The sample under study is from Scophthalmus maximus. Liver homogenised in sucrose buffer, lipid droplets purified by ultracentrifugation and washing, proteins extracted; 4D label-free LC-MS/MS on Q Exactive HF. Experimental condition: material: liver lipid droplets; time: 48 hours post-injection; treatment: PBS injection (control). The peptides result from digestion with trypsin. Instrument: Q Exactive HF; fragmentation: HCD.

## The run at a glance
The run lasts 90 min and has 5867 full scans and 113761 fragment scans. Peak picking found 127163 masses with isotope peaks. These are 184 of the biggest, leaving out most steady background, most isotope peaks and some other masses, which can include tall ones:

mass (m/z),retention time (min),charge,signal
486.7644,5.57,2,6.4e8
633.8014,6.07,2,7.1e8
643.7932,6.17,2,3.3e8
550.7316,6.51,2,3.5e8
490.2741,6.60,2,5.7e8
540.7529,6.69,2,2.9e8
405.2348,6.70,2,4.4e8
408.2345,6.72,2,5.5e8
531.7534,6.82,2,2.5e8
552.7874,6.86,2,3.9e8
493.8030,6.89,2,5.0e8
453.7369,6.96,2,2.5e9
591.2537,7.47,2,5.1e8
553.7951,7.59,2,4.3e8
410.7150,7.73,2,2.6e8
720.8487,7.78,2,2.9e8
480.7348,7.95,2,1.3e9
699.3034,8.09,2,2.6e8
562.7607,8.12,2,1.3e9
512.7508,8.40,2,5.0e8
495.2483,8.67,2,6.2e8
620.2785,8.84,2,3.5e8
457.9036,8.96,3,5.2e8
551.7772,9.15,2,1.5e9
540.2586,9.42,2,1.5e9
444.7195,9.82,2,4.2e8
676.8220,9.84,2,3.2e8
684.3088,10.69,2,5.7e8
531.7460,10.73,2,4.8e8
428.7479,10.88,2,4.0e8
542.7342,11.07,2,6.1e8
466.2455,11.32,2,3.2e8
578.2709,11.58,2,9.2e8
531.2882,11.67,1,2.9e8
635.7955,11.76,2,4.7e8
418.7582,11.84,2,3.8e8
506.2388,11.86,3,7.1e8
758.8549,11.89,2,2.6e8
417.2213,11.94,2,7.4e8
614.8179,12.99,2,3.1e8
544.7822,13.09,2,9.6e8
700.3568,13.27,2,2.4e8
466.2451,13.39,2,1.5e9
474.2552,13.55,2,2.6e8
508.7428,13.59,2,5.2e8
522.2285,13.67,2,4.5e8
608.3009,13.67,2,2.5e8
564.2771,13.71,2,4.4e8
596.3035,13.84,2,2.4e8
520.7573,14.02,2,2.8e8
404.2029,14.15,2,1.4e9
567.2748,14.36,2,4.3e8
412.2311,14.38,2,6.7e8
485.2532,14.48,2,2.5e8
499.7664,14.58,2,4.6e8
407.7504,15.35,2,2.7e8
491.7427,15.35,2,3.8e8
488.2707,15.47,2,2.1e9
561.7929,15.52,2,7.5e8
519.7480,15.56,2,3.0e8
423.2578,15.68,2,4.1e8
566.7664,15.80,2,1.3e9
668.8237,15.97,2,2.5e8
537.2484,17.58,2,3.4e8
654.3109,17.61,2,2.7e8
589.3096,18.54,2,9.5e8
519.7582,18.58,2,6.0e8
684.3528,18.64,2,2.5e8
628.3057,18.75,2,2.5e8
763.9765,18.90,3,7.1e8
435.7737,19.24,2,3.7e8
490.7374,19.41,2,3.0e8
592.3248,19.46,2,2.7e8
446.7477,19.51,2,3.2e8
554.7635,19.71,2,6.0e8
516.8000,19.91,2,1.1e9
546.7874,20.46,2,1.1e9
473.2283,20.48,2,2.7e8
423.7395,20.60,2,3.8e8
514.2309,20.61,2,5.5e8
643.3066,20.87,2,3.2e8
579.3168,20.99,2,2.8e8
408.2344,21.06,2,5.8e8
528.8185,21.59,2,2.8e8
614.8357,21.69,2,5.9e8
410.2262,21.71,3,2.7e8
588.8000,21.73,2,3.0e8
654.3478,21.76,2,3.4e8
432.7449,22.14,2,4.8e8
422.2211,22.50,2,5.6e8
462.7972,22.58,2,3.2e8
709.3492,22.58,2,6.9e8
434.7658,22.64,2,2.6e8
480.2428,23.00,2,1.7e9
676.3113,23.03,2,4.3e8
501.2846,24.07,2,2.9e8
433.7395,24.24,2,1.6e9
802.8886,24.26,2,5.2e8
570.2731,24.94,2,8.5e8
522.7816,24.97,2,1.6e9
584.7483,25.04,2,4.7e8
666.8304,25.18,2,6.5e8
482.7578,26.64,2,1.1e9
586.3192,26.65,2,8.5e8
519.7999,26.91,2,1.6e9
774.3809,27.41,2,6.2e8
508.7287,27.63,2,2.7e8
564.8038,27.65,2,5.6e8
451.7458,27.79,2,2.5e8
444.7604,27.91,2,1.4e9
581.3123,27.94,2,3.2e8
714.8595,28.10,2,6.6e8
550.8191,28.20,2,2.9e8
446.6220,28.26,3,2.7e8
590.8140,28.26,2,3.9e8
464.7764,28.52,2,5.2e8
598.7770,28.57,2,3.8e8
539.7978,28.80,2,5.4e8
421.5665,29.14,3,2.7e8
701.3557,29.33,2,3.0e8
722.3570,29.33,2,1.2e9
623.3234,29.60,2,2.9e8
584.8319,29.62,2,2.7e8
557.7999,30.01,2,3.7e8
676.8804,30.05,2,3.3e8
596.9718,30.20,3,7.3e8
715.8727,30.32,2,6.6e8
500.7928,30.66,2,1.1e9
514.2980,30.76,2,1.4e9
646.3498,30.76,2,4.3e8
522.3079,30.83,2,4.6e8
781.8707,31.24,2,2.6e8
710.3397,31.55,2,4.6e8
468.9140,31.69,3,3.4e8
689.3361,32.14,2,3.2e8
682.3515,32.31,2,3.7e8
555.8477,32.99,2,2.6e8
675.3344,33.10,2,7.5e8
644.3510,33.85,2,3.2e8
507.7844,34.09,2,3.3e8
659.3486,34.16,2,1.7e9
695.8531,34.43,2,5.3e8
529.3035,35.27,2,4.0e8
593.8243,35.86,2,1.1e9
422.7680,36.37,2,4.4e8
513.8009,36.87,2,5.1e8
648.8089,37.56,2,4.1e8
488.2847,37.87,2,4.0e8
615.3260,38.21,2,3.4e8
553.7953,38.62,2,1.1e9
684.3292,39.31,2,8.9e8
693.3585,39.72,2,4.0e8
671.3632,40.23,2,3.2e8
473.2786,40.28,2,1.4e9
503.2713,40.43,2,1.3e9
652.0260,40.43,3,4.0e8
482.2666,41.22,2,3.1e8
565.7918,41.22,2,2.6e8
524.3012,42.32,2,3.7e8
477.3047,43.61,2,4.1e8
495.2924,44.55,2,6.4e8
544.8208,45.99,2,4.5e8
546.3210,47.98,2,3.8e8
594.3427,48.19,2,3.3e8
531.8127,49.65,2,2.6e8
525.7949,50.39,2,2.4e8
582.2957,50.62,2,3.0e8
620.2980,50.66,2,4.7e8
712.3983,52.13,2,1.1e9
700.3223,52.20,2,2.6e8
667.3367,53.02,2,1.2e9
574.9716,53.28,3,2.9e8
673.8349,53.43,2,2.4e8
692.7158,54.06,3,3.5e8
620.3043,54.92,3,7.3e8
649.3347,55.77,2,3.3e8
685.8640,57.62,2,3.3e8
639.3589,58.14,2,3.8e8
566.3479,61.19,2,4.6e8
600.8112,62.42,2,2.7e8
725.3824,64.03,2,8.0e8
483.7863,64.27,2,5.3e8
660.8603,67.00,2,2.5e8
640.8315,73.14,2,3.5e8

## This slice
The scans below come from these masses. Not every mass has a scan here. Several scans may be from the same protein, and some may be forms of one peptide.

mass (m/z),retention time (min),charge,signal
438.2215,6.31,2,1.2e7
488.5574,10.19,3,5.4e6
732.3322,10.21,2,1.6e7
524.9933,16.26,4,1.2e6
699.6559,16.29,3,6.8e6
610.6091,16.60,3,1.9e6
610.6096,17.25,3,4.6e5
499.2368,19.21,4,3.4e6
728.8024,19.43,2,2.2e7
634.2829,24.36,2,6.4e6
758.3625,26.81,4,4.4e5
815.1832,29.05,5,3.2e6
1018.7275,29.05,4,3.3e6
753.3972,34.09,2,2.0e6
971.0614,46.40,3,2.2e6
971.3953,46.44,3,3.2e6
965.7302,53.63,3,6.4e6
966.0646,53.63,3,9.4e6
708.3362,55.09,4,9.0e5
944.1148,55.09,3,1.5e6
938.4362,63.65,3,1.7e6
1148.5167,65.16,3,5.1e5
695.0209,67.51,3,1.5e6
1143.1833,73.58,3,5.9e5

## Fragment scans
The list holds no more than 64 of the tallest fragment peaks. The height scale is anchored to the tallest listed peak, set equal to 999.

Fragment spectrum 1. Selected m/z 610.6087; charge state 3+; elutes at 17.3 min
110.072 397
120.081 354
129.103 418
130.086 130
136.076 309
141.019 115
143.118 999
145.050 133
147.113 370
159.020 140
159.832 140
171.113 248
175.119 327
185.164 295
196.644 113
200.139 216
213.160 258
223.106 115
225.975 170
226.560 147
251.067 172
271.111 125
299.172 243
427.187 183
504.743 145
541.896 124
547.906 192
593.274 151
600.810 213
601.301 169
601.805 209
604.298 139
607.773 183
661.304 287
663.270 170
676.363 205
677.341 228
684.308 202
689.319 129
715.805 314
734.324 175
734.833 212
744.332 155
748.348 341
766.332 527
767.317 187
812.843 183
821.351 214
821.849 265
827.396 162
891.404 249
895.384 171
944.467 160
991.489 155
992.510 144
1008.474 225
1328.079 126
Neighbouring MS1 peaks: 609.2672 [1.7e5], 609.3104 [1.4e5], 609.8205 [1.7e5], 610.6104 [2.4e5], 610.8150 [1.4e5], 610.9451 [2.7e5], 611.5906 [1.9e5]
Hits:
1. GLQTSEDAHFYAM[+15.9949]STR (prob. 0.99)
From: Calreticulin (SMAX5B_022283, A0A2U9C5D6)
Peaks accounted for: y1 = 175.119; y6 = 744.332; y7 = 891.404; y10²⁺ = 607.773; y12²⁺ = 715.805; y13²⁺ = 766.332; b2 = 171.113; b3 = 299.172; b13²⁺ = 734.324; y14-H2O²⁺ = 821.351; y14-NH3²⁺ = 821.849; a2 = 143.118; H immonium = 110.072; F immonium = 120.081; Y immonium = 136.076

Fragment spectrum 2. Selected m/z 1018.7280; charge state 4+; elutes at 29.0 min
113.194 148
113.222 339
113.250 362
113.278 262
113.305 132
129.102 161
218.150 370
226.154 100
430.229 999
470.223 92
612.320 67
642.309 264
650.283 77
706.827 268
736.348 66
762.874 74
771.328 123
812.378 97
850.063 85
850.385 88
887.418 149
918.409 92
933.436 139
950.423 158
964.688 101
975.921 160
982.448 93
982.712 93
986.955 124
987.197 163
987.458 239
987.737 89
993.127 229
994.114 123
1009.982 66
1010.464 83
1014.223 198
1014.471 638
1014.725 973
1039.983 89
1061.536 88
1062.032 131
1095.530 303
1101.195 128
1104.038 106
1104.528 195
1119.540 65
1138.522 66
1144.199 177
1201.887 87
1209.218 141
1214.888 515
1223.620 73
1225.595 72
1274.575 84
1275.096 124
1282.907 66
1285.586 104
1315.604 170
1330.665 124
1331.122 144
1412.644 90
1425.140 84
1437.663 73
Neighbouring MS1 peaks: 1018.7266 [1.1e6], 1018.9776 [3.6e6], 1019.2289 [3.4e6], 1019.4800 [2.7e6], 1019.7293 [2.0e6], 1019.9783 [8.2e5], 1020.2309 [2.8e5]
Hits:
1. KPEDWDDREQIPNPDDKKPEDWDKPENIPDPDAK (prob. 0.90)
From: Calreticulin (SMAX5B_022283, A0A2U9C5D6)
Peaks accounted for: y2 = 218.150; y4 = 430.229; y6 = 642.309; y10 = 1095.530; y11 = 1223.620; y11²⁺ = 612.320; y13²⁺ = 762.874; y16²⁺ = 933.436; y18²⁺ = 1061.536; y23³⁺ = 887.418; y28³⁺ = 1101.195; y32³⁺ = 1282.907; b2 = 226.154; b4 = 470.223; b6 = 771.328; b10²⁺ = 650.283; b11 = 1412.644; b11²⁺ = 706.827; b13²⁺ = 812.378; b15²⁺ = 918.409; b16²⁺ = 975.921; b17²⁺ = 1039.983; b18²⁺ = 1104.038; b18³⁺ = 736.348; b21²⁺ = 1274.575; b21³⁺ = 850.063; b23²⁺ = 1425.140; b23³⁺ = 950.423; b24³⁺ = 993.127; b28³⁺ = 1144.199; b30³⁺ = 1214.888; b32³⁺ = 1285.586; y1-H2O = 129.102; p-H2O⁴⁺ = 1014.223; p-NH3⁴⁺ = 1014.471; p-NH3⁴⁺ iso1 = 1014.725; y18²⁺ iso1 = 1062.032

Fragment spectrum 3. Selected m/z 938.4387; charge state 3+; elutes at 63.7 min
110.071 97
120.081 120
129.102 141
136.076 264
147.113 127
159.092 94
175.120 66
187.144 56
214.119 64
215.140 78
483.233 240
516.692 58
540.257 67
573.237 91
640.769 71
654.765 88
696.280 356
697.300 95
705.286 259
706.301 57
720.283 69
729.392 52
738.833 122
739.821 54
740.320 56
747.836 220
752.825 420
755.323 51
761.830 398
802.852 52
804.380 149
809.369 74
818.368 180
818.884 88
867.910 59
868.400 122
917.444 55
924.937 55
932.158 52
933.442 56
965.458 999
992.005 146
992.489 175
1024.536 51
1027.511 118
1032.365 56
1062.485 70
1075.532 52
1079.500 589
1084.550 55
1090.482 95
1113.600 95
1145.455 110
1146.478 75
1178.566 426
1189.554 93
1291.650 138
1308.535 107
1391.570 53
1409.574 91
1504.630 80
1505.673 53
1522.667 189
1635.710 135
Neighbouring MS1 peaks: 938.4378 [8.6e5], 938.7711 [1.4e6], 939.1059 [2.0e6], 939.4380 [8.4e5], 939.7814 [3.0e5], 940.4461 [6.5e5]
Hits:
1. C[+39.9949]KDDEYTHLYTLIVNPDNTYEVK (prob. 0.35)
From: Calreticulin (SMAX5B_022283, A0A2U9C5D6), if the peptide is right
Peaks accounted for: y1 = 147.113; y7 = 868.400; y8 = 965.458; y8²⁺ = 483.233; y9 = 1079.500; y9²⁺ = 540.257; y10 = 1178.566; y11 = 1291.650; b8 = 1032.365; b8²⁺ = 516.692; b9 = 1145.455; b9²⁺ = 573.237; b10 = 1308.535; b10²⁺ = 654.765; b11 = 1409.574; b11²⁺ = 705.286; b12 = 1522.667; b12²⁺ = 761.830; b13 = 1635.710; b13²⁺ = 818.368; b14²⁺ = 867.910; b15²⁺ = 924.937; y1-H2O = 129.102; y9-NH3 = 1062.485; b11-H2O = 1391.570; b11-H2O²⁺ = 696.280; b12-H2O = 1504.630; b12-H2O²⁺ = 752.825; b13-H2O²⁺ = 809.369; internal TL-CO = 187.144; internal VN = 214.119; internal TL = 215.140; internal PDNTYE = 720.283; H immonium = 110.071; Y immonium = 136.076

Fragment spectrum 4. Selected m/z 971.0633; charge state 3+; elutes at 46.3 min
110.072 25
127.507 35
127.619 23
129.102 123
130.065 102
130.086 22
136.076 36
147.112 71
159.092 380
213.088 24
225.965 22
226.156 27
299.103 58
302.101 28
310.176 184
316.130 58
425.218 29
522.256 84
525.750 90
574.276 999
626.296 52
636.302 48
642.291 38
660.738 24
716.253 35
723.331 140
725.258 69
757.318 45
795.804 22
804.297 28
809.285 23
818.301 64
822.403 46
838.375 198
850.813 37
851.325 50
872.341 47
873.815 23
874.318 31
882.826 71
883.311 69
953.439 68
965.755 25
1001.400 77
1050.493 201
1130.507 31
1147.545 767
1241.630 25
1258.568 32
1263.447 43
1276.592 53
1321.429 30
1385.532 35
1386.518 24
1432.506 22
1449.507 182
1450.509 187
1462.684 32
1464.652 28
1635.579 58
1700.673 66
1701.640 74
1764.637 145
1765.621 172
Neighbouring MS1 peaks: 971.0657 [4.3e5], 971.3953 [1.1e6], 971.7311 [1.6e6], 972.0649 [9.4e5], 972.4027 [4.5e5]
Hits:
1. KPDDWDDEM[+15.9949]DGEWEPPMVSNPDYK (prob. 0.99)
From: Calreticulin (SMAX5B_022283, A0A2U9C5D6)
Peaks accounted for: y1 = 147.112; y2 = 310.176; y4 = 522.256; y5 = 636.302; y6 = 723.331; y7 = 822.403; y8 = 953.439; y9 = 1050.493; y9²⁺ = 525.750; y10 = 1147.545; y10²⁺ = 574.276; y11 = 1276.592; y12 = 1462.684; b2 = 226.156; b5 = 642.291; b6 = 757.318; b7 = 872.341; b10 = 1263.447; b11²⁺ = 660.738; b12 = 1449.507; b12²⁺ = 725.258; b13 = 1635.579; b13²⁺ = 818.301; b14 = 1764.637; b14²⁺ = 882.826; y1-H2O = 129.102; y1-NH3 = 130.086; y10-NH3 = 1130.507; y11-H2O = 1258.568; b12-H2O²⁺ = 716.253; b13-H2O²⁺ = 809.285; b14-H2O²⁺ = 873.815; b14-NH3²⁺ = 874.318; internal PD = 213.088; internal DGE = 302.101; internal EW = 316.130; internal PPMVSN = 626.296; Y immonium = 136.076; W immonium = 159.092; b12 iso1 = 1450.509

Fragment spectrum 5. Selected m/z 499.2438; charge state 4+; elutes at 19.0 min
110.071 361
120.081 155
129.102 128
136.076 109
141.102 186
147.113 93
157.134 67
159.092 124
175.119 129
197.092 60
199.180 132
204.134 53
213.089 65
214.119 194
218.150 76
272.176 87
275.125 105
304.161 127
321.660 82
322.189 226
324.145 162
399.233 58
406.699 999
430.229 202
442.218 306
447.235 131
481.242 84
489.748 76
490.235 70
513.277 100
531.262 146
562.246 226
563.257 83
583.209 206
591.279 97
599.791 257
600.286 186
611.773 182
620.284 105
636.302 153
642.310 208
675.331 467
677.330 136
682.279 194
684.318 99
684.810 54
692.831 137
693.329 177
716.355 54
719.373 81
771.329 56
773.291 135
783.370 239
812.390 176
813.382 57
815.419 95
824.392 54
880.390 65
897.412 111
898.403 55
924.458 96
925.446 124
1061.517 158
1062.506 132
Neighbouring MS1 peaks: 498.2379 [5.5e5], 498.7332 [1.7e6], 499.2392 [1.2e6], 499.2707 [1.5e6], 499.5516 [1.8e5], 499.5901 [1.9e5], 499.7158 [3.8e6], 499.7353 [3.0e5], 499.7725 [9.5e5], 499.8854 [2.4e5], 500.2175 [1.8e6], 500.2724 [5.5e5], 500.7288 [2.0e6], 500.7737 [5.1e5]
Relative to scan 2, this peptide measures about 2077.94 Da lighter. Shared peaks include that scan's b6, y2, y4 and y6.
Hits:
1. KPEDWDKPENIPDPDAK (prob. 0.90)
From: Calreticulin (SMAX5B_022283, A0A2U9C5D6)
Peaks accounted for: y1 = 147.113; y2 = 218.150; y4 = 430.229; y6 = 642.310; y6²⁺ = 321.660; b6 = 771.329; b9²⁺ = 563.257; b10²⁺ = 620.284; y1-H2O = 129.102; b8-NH3²⁺ = 490.235; b10-NH3²⁺ = 611.773; b12-H2O²⁺ = 716.355; b15-NH3²⁺ = 880.390; W immonium = 159.092

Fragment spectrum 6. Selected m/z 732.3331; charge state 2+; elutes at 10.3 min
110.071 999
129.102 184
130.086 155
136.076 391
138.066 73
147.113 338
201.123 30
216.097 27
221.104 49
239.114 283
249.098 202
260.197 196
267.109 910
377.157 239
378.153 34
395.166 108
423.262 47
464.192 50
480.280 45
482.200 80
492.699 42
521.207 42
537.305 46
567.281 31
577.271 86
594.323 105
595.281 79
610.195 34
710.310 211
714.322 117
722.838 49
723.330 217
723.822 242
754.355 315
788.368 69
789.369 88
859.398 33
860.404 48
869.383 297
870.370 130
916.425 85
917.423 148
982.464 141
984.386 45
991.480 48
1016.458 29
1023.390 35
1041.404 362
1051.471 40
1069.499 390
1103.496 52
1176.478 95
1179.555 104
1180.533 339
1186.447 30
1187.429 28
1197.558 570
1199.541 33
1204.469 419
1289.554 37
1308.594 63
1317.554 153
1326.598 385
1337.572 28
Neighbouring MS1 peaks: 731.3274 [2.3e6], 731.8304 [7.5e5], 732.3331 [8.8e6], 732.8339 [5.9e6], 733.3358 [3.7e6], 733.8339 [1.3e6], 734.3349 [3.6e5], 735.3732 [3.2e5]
Hits:
1. HEQSIDC[+57.0215]GGGYIK (prob. 0.99)
From: Calreticulin (SMAX5B_022283, A0A2U9C5D6)
Peaks accounted for: y1 = 147.113; y2 = 260.197; y3 = 423.262; y4 = 480.280; y5 = 537.305; y6 = 594.323; y7 = 754.355; y8 = 869.383; y9 = 982.464; y10 = 1069.499; y11 = 1197.558; y12 = 1326.598; b2 = 267.109; b3 = 395.166; b4 = 482.200; b5 = 595.281; b6 = 710.310; b9 = 984.386; b9²⁺ = 492.699; b10 = 1041.404; b10²⁺ = 521.207; b11 = 1204.469; b12 = 1317.554; y1-H2O = 129.102; y1-NH3 = 130.086; y11-H2O = 1179.555; y11-NH3 = 1180.533; y12-H2O = 1308.594; b2-H2O = 249.098; b3-H2O = 377.157; b5-H2O = 577.271; b10-H2O = 1023.390; a2 = 239.114; a11 = 1176.478; a12 = 1289.554; p-H2O²⁺ = 723.330; p-NH3²⁺ = 723.822; internal SI = 201.123; internal QS = 216.097; H immonium = 110.071; Y immonium = 136.076

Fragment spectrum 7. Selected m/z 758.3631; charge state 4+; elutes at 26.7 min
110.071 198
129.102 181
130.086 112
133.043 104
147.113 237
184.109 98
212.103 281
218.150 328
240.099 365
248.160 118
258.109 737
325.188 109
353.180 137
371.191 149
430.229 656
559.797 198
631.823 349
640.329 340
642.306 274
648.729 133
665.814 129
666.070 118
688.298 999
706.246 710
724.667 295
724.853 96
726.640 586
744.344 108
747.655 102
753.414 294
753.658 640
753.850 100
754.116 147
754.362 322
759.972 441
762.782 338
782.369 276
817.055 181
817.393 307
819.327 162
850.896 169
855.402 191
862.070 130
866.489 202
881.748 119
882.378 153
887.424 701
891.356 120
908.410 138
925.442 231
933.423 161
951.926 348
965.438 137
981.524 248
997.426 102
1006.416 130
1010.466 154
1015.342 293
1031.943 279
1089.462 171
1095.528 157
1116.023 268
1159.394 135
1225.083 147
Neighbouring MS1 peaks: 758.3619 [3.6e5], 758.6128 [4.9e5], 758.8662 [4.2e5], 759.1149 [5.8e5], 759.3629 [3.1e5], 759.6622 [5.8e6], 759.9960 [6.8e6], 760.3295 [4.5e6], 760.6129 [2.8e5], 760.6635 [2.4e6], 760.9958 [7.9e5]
Relative to scan 5, this peptide measures about 1036.48 Da heavier. The peaks in common include that scan's y1, y2, y4 and y6.
Hits:
1. EQIPNPDDKKPEDWDKPENIPDPDAK (prob. 0.90)
From: Calreticulin (SMAX5B_022283, A0A2U9C5D6)
Peaks accounted for: y1 = 147.113; y2 = 218.150; y4 = 430.229; y6 = 642.306; y10 = 1095.528; y16²⁺ = 933.423; y21²⁺ = 1225.083; y21³⁺ = 817.055; y23³⁺ = 887.424; y23⁴⁺ = 665.814; b2 = 258.109; b3 = 371.191; b11²⁺ = 631.823; b13²⁺ = 753.850; y1-H2O = 129.102; y1-NH3 = 130.086; y13-NH3²⁺ = 754.362; b2-H2O = 240.099; b3-H2O = 353.180; p-NH3⁴⁺ = 754.116; internal IPN = 325.188; y23⁴⁺ iso1 = 666.070; y21³⁺ iso1 = 817.393

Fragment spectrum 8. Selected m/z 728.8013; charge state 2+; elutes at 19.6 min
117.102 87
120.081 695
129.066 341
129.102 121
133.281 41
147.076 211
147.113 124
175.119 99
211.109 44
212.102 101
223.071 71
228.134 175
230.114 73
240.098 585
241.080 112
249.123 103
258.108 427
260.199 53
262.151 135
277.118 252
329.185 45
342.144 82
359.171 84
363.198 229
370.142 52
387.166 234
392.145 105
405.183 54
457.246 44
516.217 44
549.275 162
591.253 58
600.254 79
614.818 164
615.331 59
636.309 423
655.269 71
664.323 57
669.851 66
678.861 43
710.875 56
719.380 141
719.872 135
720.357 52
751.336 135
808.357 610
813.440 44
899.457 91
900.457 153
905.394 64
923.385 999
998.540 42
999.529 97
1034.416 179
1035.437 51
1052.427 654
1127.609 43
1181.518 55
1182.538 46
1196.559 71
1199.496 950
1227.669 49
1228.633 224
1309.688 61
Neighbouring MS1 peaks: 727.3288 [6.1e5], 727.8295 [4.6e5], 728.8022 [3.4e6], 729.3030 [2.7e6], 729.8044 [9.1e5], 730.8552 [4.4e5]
Hits:
1. EQFEDGDSWTSR (prob. 0.99)
From: Calreticulin (SMAX5B_022283, A0A2U9C5D6)
Peaks accounted for: y1 = 175.119; y2 = 262.151; y3 = 363.198; y4 = 549.275; y5 = 636.309; y6 = 751.336; y7 = 808.357; y8 = 923.385; y9 = 1052.427; y10 = 1199.496; y10²⁺ = 600.254; b2 = 258.108; y9-H2O = 1034.416; b2-H2O = 240.098; b2-NH3 = 241.080; b3-H2O = 387.166; a2 = 230.114; internal FE-CO = 249.123; internal FE = 277.118; internal FED = 392.145; F immonium = 120.081

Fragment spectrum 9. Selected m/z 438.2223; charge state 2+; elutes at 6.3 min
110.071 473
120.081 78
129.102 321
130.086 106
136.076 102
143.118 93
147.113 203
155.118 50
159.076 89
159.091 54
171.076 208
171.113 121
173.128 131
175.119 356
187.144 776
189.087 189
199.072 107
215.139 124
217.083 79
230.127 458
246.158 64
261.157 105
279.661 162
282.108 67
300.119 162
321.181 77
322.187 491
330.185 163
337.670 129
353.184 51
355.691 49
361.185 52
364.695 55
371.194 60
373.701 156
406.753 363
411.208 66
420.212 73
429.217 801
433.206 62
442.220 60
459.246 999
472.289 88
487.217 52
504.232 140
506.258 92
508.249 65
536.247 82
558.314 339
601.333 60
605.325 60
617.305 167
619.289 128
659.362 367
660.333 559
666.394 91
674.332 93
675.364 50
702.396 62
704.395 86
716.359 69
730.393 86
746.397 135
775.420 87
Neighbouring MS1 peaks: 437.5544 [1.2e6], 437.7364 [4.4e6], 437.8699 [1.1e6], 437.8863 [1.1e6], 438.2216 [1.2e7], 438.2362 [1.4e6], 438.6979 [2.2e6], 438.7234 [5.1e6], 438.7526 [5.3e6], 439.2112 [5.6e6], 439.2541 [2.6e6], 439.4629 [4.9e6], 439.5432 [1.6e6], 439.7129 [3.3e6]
Hits:
1. ESTVHFR (prob. 0.99)
From: Calreticulin (SMAX5B_022283, A0A2U9C5D6)
Peaks accounted for: y1 = 175.119; y2 = 322.187; y3 = 459.246; y4 = 558.314; y4²⁺ = 279.661; y5 = 659.362; y5²⁺ = 330.185; y6 = 746.397; y6²⁺ = 373.701; b2 = 217.083; y3-NH3 = 442.220; y5-H2O²⁺ = 321.181; y6-H2O²⁺ = 364.695; b2-H2O = 199.072; b3-H2O = 300.119; b5-H2O = 536.247; a2 = 189.087; p-H2O²⁺ = 429.217; H immonium = 110.071; F immonium = 120.081

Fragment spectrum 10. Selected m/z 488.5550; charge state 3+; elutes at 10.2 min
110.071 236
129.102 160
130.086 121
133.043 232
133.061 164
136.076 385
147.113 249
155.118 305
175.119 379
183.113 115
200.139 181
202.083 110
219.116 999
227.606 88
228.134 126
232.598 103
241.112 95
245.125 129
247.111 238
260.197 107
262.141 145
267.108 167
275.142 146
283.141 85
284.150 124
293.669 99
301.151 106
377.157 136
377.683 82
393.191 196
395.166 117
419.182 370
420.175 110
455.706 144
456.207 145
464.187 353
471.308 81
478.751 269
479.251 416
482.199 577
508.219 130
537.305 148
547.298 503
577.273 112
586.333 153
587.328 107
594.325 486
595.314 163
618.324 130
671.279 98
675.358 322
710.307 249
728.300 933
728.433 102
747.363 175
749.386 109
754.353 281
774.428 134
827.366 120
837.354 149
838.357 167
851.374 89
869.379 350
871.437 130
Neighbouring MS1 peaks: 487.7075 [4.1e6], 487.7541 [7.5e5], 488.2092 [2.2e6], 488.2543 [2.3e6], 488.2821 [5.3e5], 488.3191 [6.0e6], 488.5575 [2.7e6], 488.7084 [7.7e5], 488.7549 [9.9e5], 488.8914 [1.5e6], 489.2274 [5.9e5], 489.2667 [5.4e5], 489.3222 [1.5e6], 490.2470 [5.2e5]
Same neutral mass as scan 6, at another charge and at about the same time. Shared peaks include that scan's b4, b6, y1, y2, y5, y6, y7 and y8.
Hits:
1. HEQSIDC[+57.0215]GGGYIK (prob. 0.90)
From: Calreticulin (SMAX5B_022283, A0A2U9C5D6)
Peaks accounted for: y1 = 147.113; y2 = 260.197; y5 = 537.305; y6 = 594.325; y7 = 754.353; y7²⁺ = 377.683; y8 = 869.379; b2 = 267.108; b3 = 395.166; b4 = 482.199; b6 = 710.307; b8²⁺ = 464.187; y1-H2O = 129.102; y1-NH3 = 130.086; y8-H2O = 851.374; b3-H2O = 377.157; b4-H2O²⁺ = 232.598; b5-H2O = 577.273; H immonium = 110.071; C(cam) immonium = 133.043; Y immonium = 136.076

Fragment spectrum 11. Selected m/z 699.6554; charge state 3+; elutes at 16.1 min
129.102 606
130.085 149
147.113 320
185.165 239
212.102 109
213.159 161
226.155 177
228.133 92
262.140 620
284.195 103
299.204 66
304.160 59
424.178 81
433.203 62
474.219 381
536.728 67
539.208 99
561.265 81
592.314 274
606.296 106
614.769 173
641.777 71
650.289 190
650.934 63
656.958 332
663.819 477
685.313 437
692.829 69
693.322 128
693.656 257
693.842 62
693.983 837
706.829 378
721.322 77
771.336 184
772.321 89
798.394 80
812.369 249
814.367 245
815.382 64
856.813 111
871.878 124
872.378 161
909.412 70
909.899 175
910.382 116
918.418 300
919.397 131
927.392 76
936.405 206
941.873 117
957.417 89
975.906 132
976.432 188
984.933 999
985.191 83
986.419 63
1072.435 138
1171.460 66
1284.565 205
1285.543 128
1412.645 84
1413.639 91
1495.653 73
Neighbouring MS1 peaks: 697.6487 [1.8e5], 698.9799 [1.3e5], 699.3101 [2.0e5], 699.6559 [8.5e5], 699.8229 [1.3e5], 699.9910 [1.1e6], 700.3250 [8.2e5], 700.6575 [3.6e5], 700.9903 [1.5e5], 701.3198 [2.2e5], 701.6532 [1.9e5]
Relative to scan 2, this peptide measures about 1974.94 Da lighter. Recurring here: that scan's b2, b6, b10²⁺, b11, b11²⁺, b13²⁺ and b15²⁺.
Hits:
1. KPEDWDDREQIPNPDDK (prob. 0.99)
From: Calreticulin (SMAX5B_022283, A0A2U9C5D6)
Peaks accounted for: y1 = 147.113; y2 = 262.140; y4 = 474.219; y6 = 685.313; y7 = 798.394; y10²⁺ = 606.296; y11²⁺ = 663.819; y12²⁺ = 721.322; y13²⁺ = 814.367; y14²⁺ = 871.878; y15²⁺ = 936.405; y16²⁺ = 984.933; y16³⁺ = 656.958; b2 = 226.155; b6 = 771.336; b10²⁺ = 650.289; b11 = 1412.645; b11²⁺ = 706.829; b13²⁺ = 812.369; b15²⁺ = 918.418; y1-H2O = 129.102; y1-NH3 = 130.085; y15-H2O²⁺ = 927.392; y16-NH3²⁺ = 976.432; b10-NH3²⁺ = 641.777; b15-H2O²⁺ = 909.412; b15-NH3²⁺ = 909.899; p-H2O³⁺ = 693.656; p-NH3³⁺ = 693.983; internal PN = 212.102; internal PNPDD = 539.208; y14²⁺ iso1 = 872.378; b11 iso1 = 1413.639

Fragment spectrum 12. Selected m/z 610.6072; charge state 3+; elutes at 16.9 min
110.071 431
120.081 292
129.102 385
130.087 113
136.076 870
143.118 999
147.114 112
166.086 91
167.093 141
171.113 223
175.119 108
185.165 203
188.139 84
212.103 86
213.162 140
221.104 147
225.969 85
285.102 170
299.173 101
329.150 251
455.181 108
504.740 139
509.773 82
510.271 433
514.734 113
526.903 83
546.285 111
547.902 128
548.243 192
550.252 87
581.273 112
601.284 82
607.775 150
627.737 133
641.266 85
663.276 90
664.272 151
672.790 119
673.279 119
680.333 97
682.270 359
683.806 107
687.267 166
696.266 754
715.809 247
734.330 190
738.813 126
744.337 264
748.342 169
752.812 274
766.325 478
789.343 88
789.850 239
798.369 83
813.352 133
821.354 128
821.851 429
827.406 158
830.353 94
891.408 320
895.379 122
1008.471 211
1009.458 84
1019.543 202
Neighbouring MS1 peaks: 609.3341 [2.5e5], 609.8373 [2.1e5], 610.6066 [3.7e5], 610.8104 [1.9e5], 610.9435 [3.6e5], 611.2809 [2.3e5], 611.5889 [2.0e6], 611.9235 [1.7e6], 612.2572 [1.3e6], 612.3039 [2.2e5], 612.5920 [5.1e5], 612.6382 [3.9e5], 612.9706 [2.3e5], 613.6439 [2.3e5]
Same precursor as scan 1 and at about the same time. Recurring here: that scan's b2, b3, y1, y6, y7, y10²⁺, y12²⁺ and y13²⁺.
Hits:
1. GLQTSEDAHFYAM[+15.9949]STR (prob. 0.99)
From: Calreticulin (SMAX5B_022283, A0A2U9C5D6)
Peaks accounted for: y1 = 175.119; y5 = 581.273; y6 = 744.337; y7 = 891.408; y8²⁺ = 514.734; y9²⁺ = 550.252; y10²⁺ = 607.775; y12²⁺ = 715.809; y13²⁺ = 766.325; y14²⁺ = 830.353; b2 = 171.113; b3 = 299.173; y7-CH4SO = 827.406; y11-H2O²⁺ = 663.276; y12-CH4SO²⁺ = 683.806; y13-CH4SO²⁺ = 734.330; y14-H2O²⁺ = 821.354; y14-NH3²⁺ = 821.851; a2 = 143.118; H immonium = 110.071; F immonium = 120.081; Y immonium = 136.076

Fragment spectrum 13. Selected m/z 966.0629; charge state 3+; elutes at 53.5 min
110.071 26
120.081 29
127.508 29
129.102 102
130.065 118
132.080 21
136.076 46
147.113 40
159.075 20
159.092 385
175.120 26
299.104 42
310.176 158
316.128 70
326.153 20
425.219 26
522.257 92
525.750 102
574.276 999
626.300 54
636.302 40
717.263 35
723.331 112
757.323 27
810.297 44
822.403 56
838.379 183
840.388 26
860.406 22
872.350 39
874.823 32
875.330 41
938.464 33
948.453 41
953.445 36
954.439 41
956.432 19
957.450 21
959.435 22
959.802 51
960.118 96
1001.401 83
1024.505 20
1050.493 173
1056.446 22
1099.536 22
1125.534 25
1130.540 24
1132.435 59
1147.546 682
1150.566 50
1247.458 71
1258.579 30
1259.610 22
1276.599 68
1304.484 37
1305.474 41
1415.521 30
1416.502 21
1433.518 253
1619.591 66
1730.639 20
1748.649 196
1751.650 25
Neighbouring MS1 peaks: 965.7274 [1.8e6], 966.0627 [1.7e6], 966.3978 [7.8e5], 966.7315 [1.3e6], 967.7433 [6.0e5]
Hits:
1. KPDDWDDEMDGEWEPPMVSNPDYK selected as M+1 (prob. 0.99)
From: Calreticulin (SMAX5B_022283, A0A2U9C5D6)
Peaks accounted for: y1 = 147.113; y2 = 310.176; y4 = 522.257; y5 = 636.302; y6 = 723.331; y7 = 822.403; y8 = 953.445; y9 = 1050.493; y9²⁺ = 525.750; y10 = 1147.546; y10²⁺ = 574.276; y11 = 1276.599; b6 = 757.323; b7 = 872.350; b8 = 1001.401; b9 = 1132.435; b10 = 1247.458; b11 = 1304.484; b12 = 1433.518; b12²⁺ = 717.263; b13 = 1619.591; b13²⁺ = 810.297; b14 = 1748.649; b14²⁺ = 874.823; y1-H2O = 129.102; y11-H2O = 1258.579; b12-H2O = 1415.521; b12-NH3 = 1416.502; b14-H2O = 1730.639; internal EW = 316.128; internal PPM = 326.153; internal PPMVSN = 626.300; Y immonium = 136.076; W immonium = 159.092; b14²⁺ iso1 = 875.330

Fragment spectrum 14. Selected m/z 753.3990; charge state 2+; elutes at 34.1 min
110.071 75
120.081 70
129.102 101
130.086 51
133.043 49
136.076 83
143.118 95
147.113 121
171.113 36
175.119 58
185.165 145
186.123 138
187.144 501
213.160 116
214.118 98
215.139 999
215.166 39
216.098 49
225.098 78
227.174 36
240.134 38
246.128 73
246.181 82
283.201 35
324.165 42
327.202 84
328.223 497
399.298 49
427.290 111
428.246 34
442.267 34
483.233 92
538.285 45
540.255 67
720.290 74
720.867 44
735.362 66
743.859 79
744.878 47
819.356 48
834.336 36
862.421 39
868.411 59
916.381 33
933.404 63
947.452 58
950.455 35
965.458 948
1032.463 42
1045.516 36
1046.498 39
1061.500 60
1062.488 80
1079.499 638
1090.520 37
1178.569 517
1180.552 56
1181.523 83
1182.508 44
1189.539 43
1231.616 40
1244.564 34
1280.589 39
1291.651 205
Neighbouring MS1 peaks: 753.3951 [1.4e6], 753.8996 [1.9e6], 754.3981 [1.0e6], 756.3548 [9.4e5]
Hits:
1. TLIVNPDNTYEVK (prob. 0.99)
From: Calreticulin (SMAX5B_022283, A0A2U9C5D6)
Peaks accounted for: y1 = 147.113; y2 = 246.181; y4 = 538.285; y7 = 868.411; y8 = 965.458; y8²⁺ = 483.233; y9 = 1079.499; y9²⁺ = 540.255; y10 = 1178.569; y11 = 1291.651; b2 = 215.139; b3 = 328.223; b4 = 427.290; y1-H2O = 129.102; y1-NH3 = 130.086; y6-H2O = 735.362; y8-H2O = 947.452; a2 = 187.144; a4 = 399.298; p-NH3²⁺ = 744.878; internal IV-CO = 185.165; internal VN-CO = 186.123; internal IV = 213.160; internal VN = 214.118; internal NT = 216.098; internal LI = 227.174; internal IVN = 327.202; Y immonium = 136.076

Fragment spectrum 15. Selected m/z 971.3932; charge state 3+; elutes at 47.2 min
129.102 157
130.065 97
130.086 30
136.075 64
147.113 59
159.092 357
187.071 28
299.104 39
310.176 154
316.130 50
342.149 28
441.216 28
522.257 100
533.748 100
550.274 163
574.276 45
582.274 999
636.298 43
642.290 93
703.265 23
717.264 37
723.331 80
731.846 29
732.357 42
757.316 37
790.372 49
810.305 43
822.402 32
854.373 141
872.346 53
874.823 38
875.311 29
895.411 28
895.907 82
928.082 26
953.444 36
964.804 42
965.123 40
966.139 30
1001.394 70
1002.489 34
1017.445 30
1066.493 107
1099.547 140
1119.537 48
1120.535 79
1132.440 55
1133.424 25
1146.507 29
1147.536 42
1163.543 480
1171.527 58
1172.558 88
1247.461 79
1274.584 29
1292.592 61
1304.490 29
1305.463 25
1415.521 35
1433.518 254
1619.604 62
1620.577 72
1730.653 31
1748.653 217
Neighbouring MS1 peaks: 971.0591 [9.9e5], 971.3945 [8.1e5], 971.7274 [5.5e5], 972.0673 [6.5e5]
Hits:
1. KPDDWDDEMDGEWEPPM[+15.9949]VSNPDYK selected as M+1 (prob. 0.75)
2. KPDDWDDEMDGEWEPP[+15.9949]MVSNPDYK selected as M+1 (prob. 0.25)
The site of the modification is ambiguous.
From: Calreticulin (SMAX5B_022283, A0A2U9C5D6)
Peaks accounted for, assuming the first: y1 = 147.113; y2 = 310.176; y4 = 522.257; y5 = 636.298; y6 = 723.331; y7 = 822.402; y9 = 1066.493; y9²⁺ = 533.748; y10 = 1163.543; y10²⁺ = 582.274; y11 = 1292.592; b5 = 642.290; b6 = 757.316; b7 = 872.346; b8 = 1001.394; b9 = 1132.440; b10 = 1247.461; b11 = 1304.490; b12 = 1433.518; b12²⁺ = 717.264; b13 = 1619.604; b13²⁺ = 810.305; b14 = 1748.653; b14²⁺ = 874.823; y1-H2O = 129.102; y1-NH3 = 130.086; y9-CH4SO = 1002.489; y10-CH4SO = 1099.547; y10-NH3 = 1146.507; y10-CH4SO²⁺ = 550.274; y11-H2O = 1274.584; b12-H2O = 1415.521; b14-H2O = 1730.653; internal GE = 187.071; internal EW = 316.130; internal PPM[+15.9949] = 342.149; internal PPM[+15.9949]V = 441.216; Y immonium = 136.075; W immonium = 159.092

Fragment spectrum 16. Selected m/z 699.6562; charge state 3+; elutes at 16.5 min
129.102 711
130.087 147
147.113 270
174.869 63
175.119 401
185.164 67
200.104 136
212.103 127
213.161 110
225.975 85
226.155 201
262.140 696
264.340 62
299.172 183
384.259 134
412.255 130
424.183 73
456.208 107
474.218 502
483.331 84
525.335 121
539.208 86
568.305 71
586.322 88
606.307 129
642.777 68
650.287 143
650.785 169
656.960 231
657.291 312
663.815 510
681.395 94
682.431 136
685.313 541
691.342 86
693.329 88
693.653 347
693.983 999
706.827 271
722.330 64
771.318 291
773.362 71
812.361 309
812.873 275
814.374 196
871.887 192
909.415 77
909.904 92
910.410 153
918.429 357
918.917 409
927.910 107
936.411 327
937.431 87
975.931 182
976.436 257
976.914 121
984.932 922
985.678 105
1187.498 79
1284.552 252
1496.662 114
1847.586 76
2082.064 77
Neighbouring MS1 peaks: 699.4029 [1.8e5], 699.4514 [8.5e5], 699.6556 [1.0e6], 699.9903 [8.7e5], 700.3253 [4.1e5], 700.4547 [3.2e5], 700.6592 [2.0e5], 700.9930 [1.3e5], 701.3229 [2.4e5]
The same precursor as scan 11 and at about the same time. Recurring here: scan 11's y6, y10²⁺, y11²⁺, y13²⁺, y14²⁺, y15²⁺, y16²⁺ and y16³⁺.
Hits:
1. KPEDWDDREQIPNPDDK (prob. 0.99)
From: Calreticulin (SMAX5B_022283, A0A2U9C5D6)
Peaks accounted for: y1 = 147.113; y2 = 262.140; y4 = 474.218; y6 = 685.313; y10²⁺ = 606.307; y11²⁺ = 663.815; y13²⁺ = 814.374; y14²⁺ = 871.887; y15²⁺ = 936.411; y16²⁺ = 984.932; y16³⁺ = 656.960; b2 = 226.155; b6 = 771.318; b10²⁺ = 650.287; b11²⁺ = 706.827; b13²⁺ = 812.361; b15²⁺ = 918.429; b16²⁺ = 975.931; y1-H2O = 129.102; y1-NH3 = 130.087; y4-H2O = 456.208; y8-NH3 = 909.415; y15-NH3²⁺ = 927.910; y16-NH3²⁺ = 976.436; b15-NH3²⁺ = 909.904; p-H2O³⁺ = 693.653; p-NH3³⁺ = 693.983; internal PN = 212.103; internal PNPD = 424.183; internal PNPDD = 539.208; b10²⁺ iso1 = 650.785; y16³⁺ iso1 = 657.291; b15-NH3²⁺ iso1 = 910.410

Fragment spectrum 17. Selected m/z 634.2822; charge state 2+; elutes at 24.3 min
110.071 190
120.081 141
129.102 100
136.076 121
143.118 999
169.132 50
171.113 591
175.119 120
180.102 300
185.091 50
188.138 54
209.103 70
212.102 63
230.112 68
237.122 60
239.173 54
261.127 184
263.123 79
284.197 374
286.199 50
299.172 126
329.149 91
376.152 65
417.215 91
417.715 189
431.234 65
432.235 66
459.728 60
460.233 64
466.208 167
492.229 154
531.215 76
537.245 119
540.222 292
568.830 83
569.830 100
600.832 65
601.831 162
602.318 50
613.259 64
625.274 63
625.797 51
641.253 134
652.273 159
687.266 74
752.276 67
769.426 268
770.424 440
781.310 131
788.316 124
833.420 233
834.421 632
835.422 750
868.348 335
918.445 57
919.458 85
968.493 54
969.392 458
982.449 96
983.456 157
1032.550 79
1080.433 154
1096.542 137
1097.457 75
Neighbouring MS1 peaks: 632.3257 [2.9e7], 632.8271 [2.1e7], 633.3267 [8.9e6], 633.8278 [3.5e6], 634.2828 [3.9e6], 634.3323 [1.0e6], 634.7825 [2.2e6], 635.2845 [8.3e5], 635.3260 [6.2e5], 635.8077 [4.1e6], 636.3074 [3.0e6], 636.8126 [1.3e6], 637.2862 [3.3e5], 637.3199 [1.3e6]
Relative to scan 12, this peptide measures about 562.25 Da lighter. Recurring here: that scan's b2 and b3. Shifted by that mass: that scan's y7 to 329.149 (y2 here).
Hits:
1. GLQTSEDAHFY (prob. 0.99)
From: Calreticulin (SMAX5B_022283, A0A2U9C5D6)
Peaks accounted for: y2 = 329.149; y3 = 466.208; y4 = 537.245; y5 = 652.273; y6 = 781.310; y7 = 868.348; y8 = 969.392; y9 = 1097.457; b2 = 171.113; b3 = 299.172; y9-NH3 = 1080.433; y9-H2O²⁺ = 540.222; a2 = 143.118; p-H2O²⁺ = 625.274; H immonium = 110.071; F immonium = 120.081; Y immonium = 136.076

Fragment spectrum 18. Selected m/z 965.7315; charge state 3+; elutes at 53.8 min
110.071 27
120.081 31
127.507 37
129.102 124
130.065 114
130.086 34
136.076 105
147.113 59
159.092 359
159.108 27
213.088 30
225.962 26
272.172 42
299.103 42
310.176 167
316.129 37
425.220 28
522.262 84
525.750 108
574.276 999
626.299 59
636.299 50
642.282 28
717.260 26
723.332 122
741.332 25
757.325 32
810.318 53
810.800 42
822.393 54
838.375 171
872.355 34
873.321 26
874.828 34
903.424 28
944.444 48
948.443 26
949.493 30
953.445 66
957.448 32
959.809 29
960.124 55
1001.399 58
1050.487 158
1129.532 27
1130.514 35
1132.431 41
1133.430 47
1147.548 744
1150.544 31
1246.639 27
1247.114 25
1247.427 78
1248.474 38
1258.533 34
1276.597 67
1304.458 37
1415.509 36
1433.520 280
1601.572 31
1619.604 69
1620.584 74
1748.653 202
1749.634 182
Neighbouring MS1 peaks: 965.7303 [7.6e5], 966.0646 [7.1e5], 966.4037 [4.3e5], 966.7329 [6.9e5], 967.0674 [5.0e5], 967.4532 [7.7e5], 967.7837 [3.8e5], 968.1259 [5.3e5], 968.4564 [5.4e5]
Relative to scan 4, this peptide measures about 16.00 Da lighter. Recurring here: scan 4's y6, y7, y8, y9, y9²⁺, y10, y10²⁺ and y11. Moved by the same mass, divided by the ion's charge: scan 4's b10 to 1247.427, b12 to 1433.520, b12²⁺ to 717.260, b13 to 1619.604, b14 to 1748.653.
Hits:
1. KPDDWDDEMDGEWEPPMVSNPDYK (prob. 0.99)
From: Calreticulin (SMAX5B_022283, A0A2U9C5D6)
Peaks accounted for: y1 = 147.113; y2 = 310.176; y4 = 522.262; y5 = 636.299; y6 = 723.332; y7 = 822.393; y8 = 953.445; y9 = 1050.487; y9²⁺ = 525.750; y10 = 1147.548; y10²⁺ = 574.276; y11 = 1276.597; b5 = 642.282; b6 = 757.325; b7 = 872.355; b8 = 1001.399; b9 = 1132.431; b10 = 1247.427; b11 = 1304.458; b12 = 1433.520; b12²⁺ = 717.260; b13 = 1619.604; b14 = 1748.653; b14²⁺ = 874.828; y1-H2O = 129.102; y1-NH3 = 130.086; y10-H2O = 1129.532; y10-NH3 = 1130.514; b12-H2O = 1415.509; b13-H2O = 1601.572; internal PD = 213.088; internal EW = 316.129; internal PPMV = 425.220; internal PPMVSN = 626.299; Y immonium = 136.076; W immonium = 159.092; b9 iso1 = 1133.430

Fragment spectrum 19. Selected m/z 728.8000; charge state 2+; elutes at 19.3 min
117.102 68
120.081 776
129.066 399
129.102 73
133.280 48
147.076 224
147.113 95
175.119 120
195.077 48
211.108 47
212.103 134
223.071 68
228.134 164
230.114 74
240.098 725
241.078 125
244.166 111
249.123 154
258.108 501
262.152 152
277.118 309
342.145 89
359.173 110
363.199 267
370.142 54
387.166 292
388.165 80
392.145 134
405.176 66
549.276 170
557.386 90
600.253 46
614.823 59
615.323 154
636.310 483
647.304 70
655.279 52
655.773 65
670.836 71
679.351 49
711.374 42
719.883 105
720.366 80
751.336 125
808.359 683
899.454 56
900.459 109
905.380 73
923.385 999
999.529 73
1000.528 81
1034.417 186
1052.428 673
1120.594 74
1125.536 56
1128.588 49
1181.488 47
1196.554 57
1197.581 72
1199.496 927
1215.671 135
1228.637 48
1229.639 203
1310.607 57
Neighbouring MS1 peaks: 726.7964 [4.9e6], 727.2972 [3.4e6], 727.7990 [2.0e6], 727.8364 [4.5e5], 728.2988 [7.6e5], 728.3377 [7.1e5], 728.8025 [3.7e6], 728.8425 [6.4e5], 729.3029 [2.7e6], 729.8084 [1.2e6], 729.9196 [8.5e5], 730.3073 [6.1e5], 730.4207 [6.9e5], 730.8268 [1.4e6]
The same precursor as scan 8 and at about the same time. Shared peaks include scan 8's y4, y5, y6, y7, y8, y9, y10 and y10²⁺.
Hits:
1. EQFEDGDSWTSR (prob. 0.99)
From: Calreticulin (SMAX5B_022283, A0A2U9C5D6)
Peaks accounted for: y1 = 175.119; y2 = 262.152; y3 = 363.199; y4 = 549.276; y5 = 636.310; y6 = 751.336; y7 = 808.359; y8 = 923.385; y9 = 1052.428; y10 = 1199.496; y10²⁺ = 600.253; b2 = 258.108; b3 = 405.176; y8-H2O = 905.380; y9-H2O = 1034.417; y10-H2O = 1181.488; y11-H2O²⁺ = 655.279; y11-NH3²⁺ = 655.773; b2-H2O = 240.098; b3-H2O = 387.166; a2 = 230.114; internal FE-CO = 249.123; internal FE = 277.118; internal FED = 392.145; F immonium = 120.081

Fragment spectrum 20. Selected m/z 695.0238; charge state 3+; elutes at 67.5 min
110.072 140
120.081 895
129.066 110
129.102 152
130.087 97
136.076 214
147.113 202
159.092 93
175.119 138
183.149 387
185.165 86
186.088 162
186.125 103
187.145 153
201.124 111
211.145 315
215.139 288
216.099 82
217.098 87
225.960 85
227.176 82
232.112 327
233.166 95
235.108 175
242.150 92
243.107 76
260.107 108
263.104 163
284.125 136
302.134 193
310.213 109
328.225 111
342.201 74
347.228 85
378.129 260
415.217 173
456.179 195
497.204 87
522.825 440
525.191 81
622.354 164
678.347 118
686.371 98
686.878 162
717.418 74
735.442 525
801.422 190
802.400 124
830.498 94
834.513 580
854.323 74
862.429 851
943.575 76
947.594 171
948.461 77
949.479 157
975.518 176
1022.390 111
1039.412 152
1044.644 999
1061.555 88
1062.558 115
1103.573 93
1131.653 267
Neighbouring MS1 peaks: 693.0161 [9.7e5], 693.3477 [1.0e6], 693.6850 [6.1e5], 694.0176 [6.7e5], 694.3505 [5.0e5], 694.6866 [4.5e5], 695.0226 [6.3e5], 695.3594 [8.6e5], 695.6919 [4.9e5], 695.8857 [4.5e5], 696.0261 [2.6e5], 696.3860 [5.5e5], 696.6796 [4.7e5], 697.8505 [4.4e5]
Hits:
1. FDDFSNQGQPLVIQFTVK (prob. 0.99)
From: Calreticulin (SMAX5B_022283, A0A2U9C5D6)
Peaks accounted for: y1 = 147.113; y3 = 347.228; y5 = 622.354; y6 = 735.442; y7 = 834.513; y8 = 947.594; y9 = 1044.644; y9²⁺ = 522.825; b2 = 263.104; b3 = 378.129; b4 = 525.191; b7 = 854.323; b9 = 1039.412; y1-H2O = 129.102; y1-NH3 = 130.087; b9-NH3 = 1022.390; a2 = 235.108; a4 = 497.204; internal PL-CO = 183.149; internal QG = 186.088; internal TV = 201.124; internal PL = 211.145; internal IQ = 242.150; internal NQ = 243.107; internal PLV = 310.213; F immonium = 120.081

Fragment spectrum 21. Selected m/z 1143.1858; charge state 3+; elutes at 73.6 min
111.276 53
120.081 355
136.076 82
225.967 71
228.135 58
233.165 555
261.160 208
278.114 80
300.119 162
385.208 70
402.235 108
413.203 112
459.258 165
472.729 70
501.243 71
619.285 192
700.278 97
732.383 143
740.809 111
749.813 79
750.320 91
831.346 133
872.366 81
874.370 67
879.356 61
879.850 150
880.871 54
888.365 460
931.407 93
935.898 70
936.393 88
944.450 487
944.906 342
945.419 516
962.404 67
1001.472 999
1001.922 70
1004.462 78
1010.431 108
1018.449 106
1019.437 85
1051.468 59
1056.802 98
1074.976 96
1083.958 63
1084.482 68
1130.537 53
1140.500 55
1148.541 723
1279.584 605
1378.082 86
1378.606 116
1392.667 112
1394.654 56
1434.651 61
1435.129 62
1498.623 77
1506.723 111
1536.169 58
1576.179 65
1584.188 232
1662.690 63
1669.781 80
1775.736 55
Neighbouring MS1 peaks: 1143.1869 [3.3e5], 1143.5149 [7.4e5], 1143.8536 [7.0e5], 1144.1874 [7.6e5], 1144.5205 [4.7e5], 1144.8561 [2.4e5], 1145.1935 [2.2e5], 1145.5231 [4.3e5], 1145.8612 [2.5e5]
Hits:
1. LFPSDLSQEDMHGDSVYNIMFGPDIC[+57.0215]GPGTK (prob. 0.90)
From: Calreticulin (SMAX5B_022283, A0A2U9C5D6)
Peaks accounted for: y4 = 402.235; y5 = 459.258; y6 = 619.285; y7 = 732.383; y9 = 944.450; y9²⁺ = 472.729; y10 = 1001.472; y10²⁺ = 501.243; y11 = 1148.541; y12 = 1279.584; y13 = 1392.667; y14 = 1506.723; y15 = 1669.781; y25²⁺ = 1378.082; y26²⁺ = 1434.651; y29²⁺ = 1584.188; b2 = 261.160; b18²⁺ = 1018.449; b19²⁺ = 1074.976; b20²⁺ = 1140.500; y4-NH3 = 385.208; y11-H2O = 1130.537; a2 = 233.165; internal NI = 228.135; internal YN = 278.114; internal PSD = 300.119; internal PSDL = 413.203; F immonium = 120.081; Y immonium = 136.076

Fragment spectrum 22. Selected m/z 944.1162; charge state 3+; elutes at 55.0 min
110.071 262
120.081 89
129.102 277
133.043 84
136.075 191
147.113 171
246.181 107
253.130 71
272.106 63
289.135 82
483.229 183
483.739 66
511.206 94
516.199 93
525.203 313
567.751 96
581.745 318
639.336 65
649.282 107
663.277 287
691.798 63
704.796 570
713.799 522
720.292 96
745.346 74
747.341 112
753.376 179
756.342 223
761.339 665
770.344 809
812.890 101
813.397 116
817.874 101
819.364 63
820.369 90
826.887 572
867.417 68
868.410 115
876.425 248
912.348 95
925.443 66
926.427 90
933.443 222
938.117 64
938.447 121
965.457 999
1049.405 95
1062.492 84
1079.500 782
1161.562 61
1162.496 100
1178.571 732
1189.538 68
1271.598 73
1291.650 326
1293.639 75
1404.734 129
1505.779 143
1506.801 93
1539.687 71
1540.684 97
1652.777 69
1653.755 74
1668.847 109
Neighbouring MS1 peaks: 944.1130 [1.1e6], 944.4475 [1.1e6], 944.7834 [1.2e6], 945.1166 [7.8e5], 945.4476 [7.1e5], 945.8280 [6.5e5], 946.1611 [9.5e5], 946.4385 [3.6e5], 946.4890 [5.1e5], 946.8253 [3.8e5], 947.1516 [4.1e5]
Relative to scan 14, the neutral mass is about 1324.54 Da heavier. The peaks in common include scan 14's y1, y2, y7, y8, y8²⁺, y9, y10 and y11. Shifted by that mass: scan 14's b2 to 1539.687 (b12 here), b3 to 1652.777 (b13 here).
Hits:
1. C[+57.0215]KDDEYTHLYTLIVNPDNTYEVK (prob. 0.99)
From: Calreticulin (SMAX5B_022283, A0A2U9C5D6)
Peaks accounted for: y1 = 147.113; y2 = 246.181; y5 = 639.336; y6 = 753.376; y7 = 868.410; y8 = 965.457; y8²⁺ = 483.229; y9 = 1079.500; y10 = 1178.571; y11 = 1291.650; y12 = 1404.734; y13 = 1505.779; y14 = 1668.847; y21²⁺ = 1271.598; b2 = 289.135; b7 = 912.348; b8 = 1049.405; b8²⁺ = 525.203; b9 = 1162.496; b9²⁺ = 581.745; b10²⁺ = 663.277; b11²⁺ = 713.799; b12 = 1539.687; b12²⁺ = 770.344; b13 = 1652.777; b13²⁺ = 826.887; b14²⁺ = 876.425; b15²⁺ = 933.443; y1-H2O = 129.102; b2-NH3 = 272.106; b8-H2O²⁺ = 516.199; b11-H2O²⁺ = 704.796; b12-H2O²⁺ = 761.339; b13-H2O²⁺ = 817.874; b14-H2O²⁺ = 867.417; a1 = 133.043; p-H2O³⁺ = 938.117; p-NH3³⁺ = 938.447; H immonium = 110.071; Y immonium = 136.075; b12 iso1 = 1540.684

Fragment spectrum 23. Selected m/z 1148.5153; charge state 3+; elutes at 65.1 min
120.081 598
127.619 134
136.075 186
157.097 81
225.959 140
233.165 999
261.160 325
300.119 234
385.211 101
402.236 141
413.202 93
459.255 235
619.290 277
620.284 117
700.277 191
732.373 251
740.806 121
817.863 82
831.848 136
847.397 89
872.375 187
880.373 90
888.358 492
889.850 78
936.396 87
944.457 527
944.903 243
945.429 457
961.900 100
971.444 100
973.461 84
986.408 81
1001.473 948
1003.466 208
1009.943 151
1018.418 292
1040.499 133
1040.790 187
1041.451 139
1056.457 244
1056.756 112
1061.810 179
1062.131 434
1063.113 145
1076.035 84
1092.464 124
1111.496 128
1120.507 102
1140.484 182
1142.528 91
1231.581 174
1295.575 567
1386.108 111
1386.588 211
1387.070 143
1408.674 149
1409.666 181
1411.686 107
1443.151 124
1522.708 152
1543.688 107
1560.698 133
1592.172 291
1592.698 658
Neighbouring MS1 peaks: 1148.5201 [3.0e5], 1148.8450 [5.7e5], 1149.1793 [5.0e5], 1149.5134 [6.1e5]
Compared with scan 21, this peptide measures about 15.99 Da heavier. Recurring here: scan 21's b2, y4, y5, y6, y7, y9 and y10. Moved by the same mass, divided by the ion's charge: scan 21's y12 to 1295.575, y13 to 1408.674, y14 to 1522.708, y29²⁺ to 1592.172.
Hits:
1. LFPSDLSQEDMHGDSVYNIM[+15.9949]FGPDIC[+57.0215]GPGTK (prob. 0.90)
From: Calreticulin (SMAX5B_022283, A0A2U9C5D6)
Peaks accounted for: y4 = 402.236; y5 = 459.255; y6 = 619.290; y7 = 732.373; y8 = 847.397; y9 = 944.457; y10 = 1001.473; y12 = 1295.575; y13 = 1408.674; y14 = 1522.708; y25²⁺ = 1386.108; y28²⁺ = 1543.688; y29²⁺ = 1592.172; b2 = 261.160; y4-NH3 = 385.211; y12-CH4SO = 1231.581; b18-NH3²⁺ = 1009.943; a2 = 233.165; p-H2O³⁺ = 1142.528; internal PSD = 300.119; internal PSDL = 413.202; F immonium = 120.081; Y immonium = 136.075; y13 iso1 = 1409.666

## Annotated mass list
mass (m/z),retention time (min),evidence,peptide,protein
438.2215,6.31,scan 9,ESTVHFR,Calreticulin (A0A2U9C5D6)
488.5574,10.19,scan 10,HEQSIDC[+57.0215]GGGYIK,Calreticulin (A0A2U9C5D6)
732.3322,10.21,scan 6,HEQSIDC[+57.0215]GGGYIK,Calreticulin (A0A2U9C5D6)
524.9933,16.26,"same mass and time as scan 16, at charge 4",KPEDWDDREQIPNPDDK,Calreticulin (A0A2U9C5D6)
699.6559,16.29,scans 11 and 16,KPEDWDDREQIPNPDDK,Calreticulin (A0A2U9C5D6)
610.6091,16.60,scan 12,GLQTSEDAHFYAM[+15.9949]STR,Calreticulin (A0A2U9C5D6)
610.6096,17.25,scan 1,GLQTSEDAHFYAM[+15.9949]STR,Calreticulin (A0A2U9C5D6)
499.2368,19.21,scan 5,KPEDWDKPENIPDPDAK,Calreticulin (A0A2U9C5D6)
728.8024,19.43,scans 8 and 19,EQFEDGDSWTSR,Calreticulin (A0A2U9C5D6)
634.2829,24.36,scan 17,GLQTSEDAHFY,Calreticulin (A0A2U9C5D6)
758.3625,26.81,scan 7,EQIPNPDDKKPEDWDKPENIPDPDAK,Calreticulin (A0A2U9C5D6)
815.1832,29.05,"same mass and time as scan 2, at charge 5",KPEDWDDREQIPNPDDKKPEDWDKPENIPDPDAK,Calreticulin (A0A2U9C5D6)
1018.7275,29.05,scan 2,KPEDWDDREQIPNPDDKKPEDWDKPENIPDPDAK,Calreticulin (A0A2U9C5D6)
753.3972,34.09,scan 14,TLIVNPDNTYEVK,Calreticulin (A0A2U9C5D6)
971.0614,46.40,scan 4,KPDDWDDEM[+15.9949]DGEWEPPMVSNPDYK,Calreticulin (A0A2U9C5D6)
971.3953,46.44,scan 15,KPDDWDDEMDGEWEPPM[+15.9949]VSNPDYK selected as M+1 (site uncertain),Calreticulin (A0A2U9C5D6)
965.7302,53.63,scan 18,KPDDWDDEMDGEWEPPMVSNPDYK,Calreticulin (A0A2U9C5D6)
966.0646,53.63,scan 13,KPDDWDDEMDGEWEPPMVSNPDYK selected as M+1,Calreticulin (A0A2U9C5D6)
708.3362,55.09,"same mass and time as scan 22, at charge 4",C[+57.0215]KDDEYTHLYTLIVNPDNTYEVK,Calreticulin (A0A2U9C5D6)
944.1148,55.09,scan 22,C[+57.0215]KDDEYTHLYTLIVNPDNTYEVK,Calreticulin (A0A2U9C5D6)
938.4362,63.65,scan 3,C[+39.9949]KDDEYTHLYTLIVNPDNTYEVK (only a guess),"Calreticulin (A0A2U9C5D6), if the peptide is right"
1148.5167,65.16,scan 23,LFPSDLSQEDMHGDSVYNIM[+15.9949]FGPDIC[+57.0215]GPGTK,Calreticulin (A0A2U9C5D6)
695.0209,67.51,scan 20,FDDFSNQGQPLVIQFTVK,Calreticulin (A0A2U9C5D6)
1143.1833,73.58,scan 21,LFPSDLSQEDMHGDSVYNIMFGPDIC[+57.0215]GPGTK,Calreticulin (A0A2U9C5D6)

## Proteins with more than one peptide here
- Scans 1, 2, 4, 5, 6, 7, 8, 9, 10, 11, 12, 13, 14, 15, 16, 17, 18, 19, 20, 21, 22 and 23: 14 peptides of Calreticulin (SMAX5B_022283, A0A2U9C5D6). These scans cover residues 19-37, 66-143, 164-186 and 216-273 of its 1354 residues. Scan 3 may belong here too.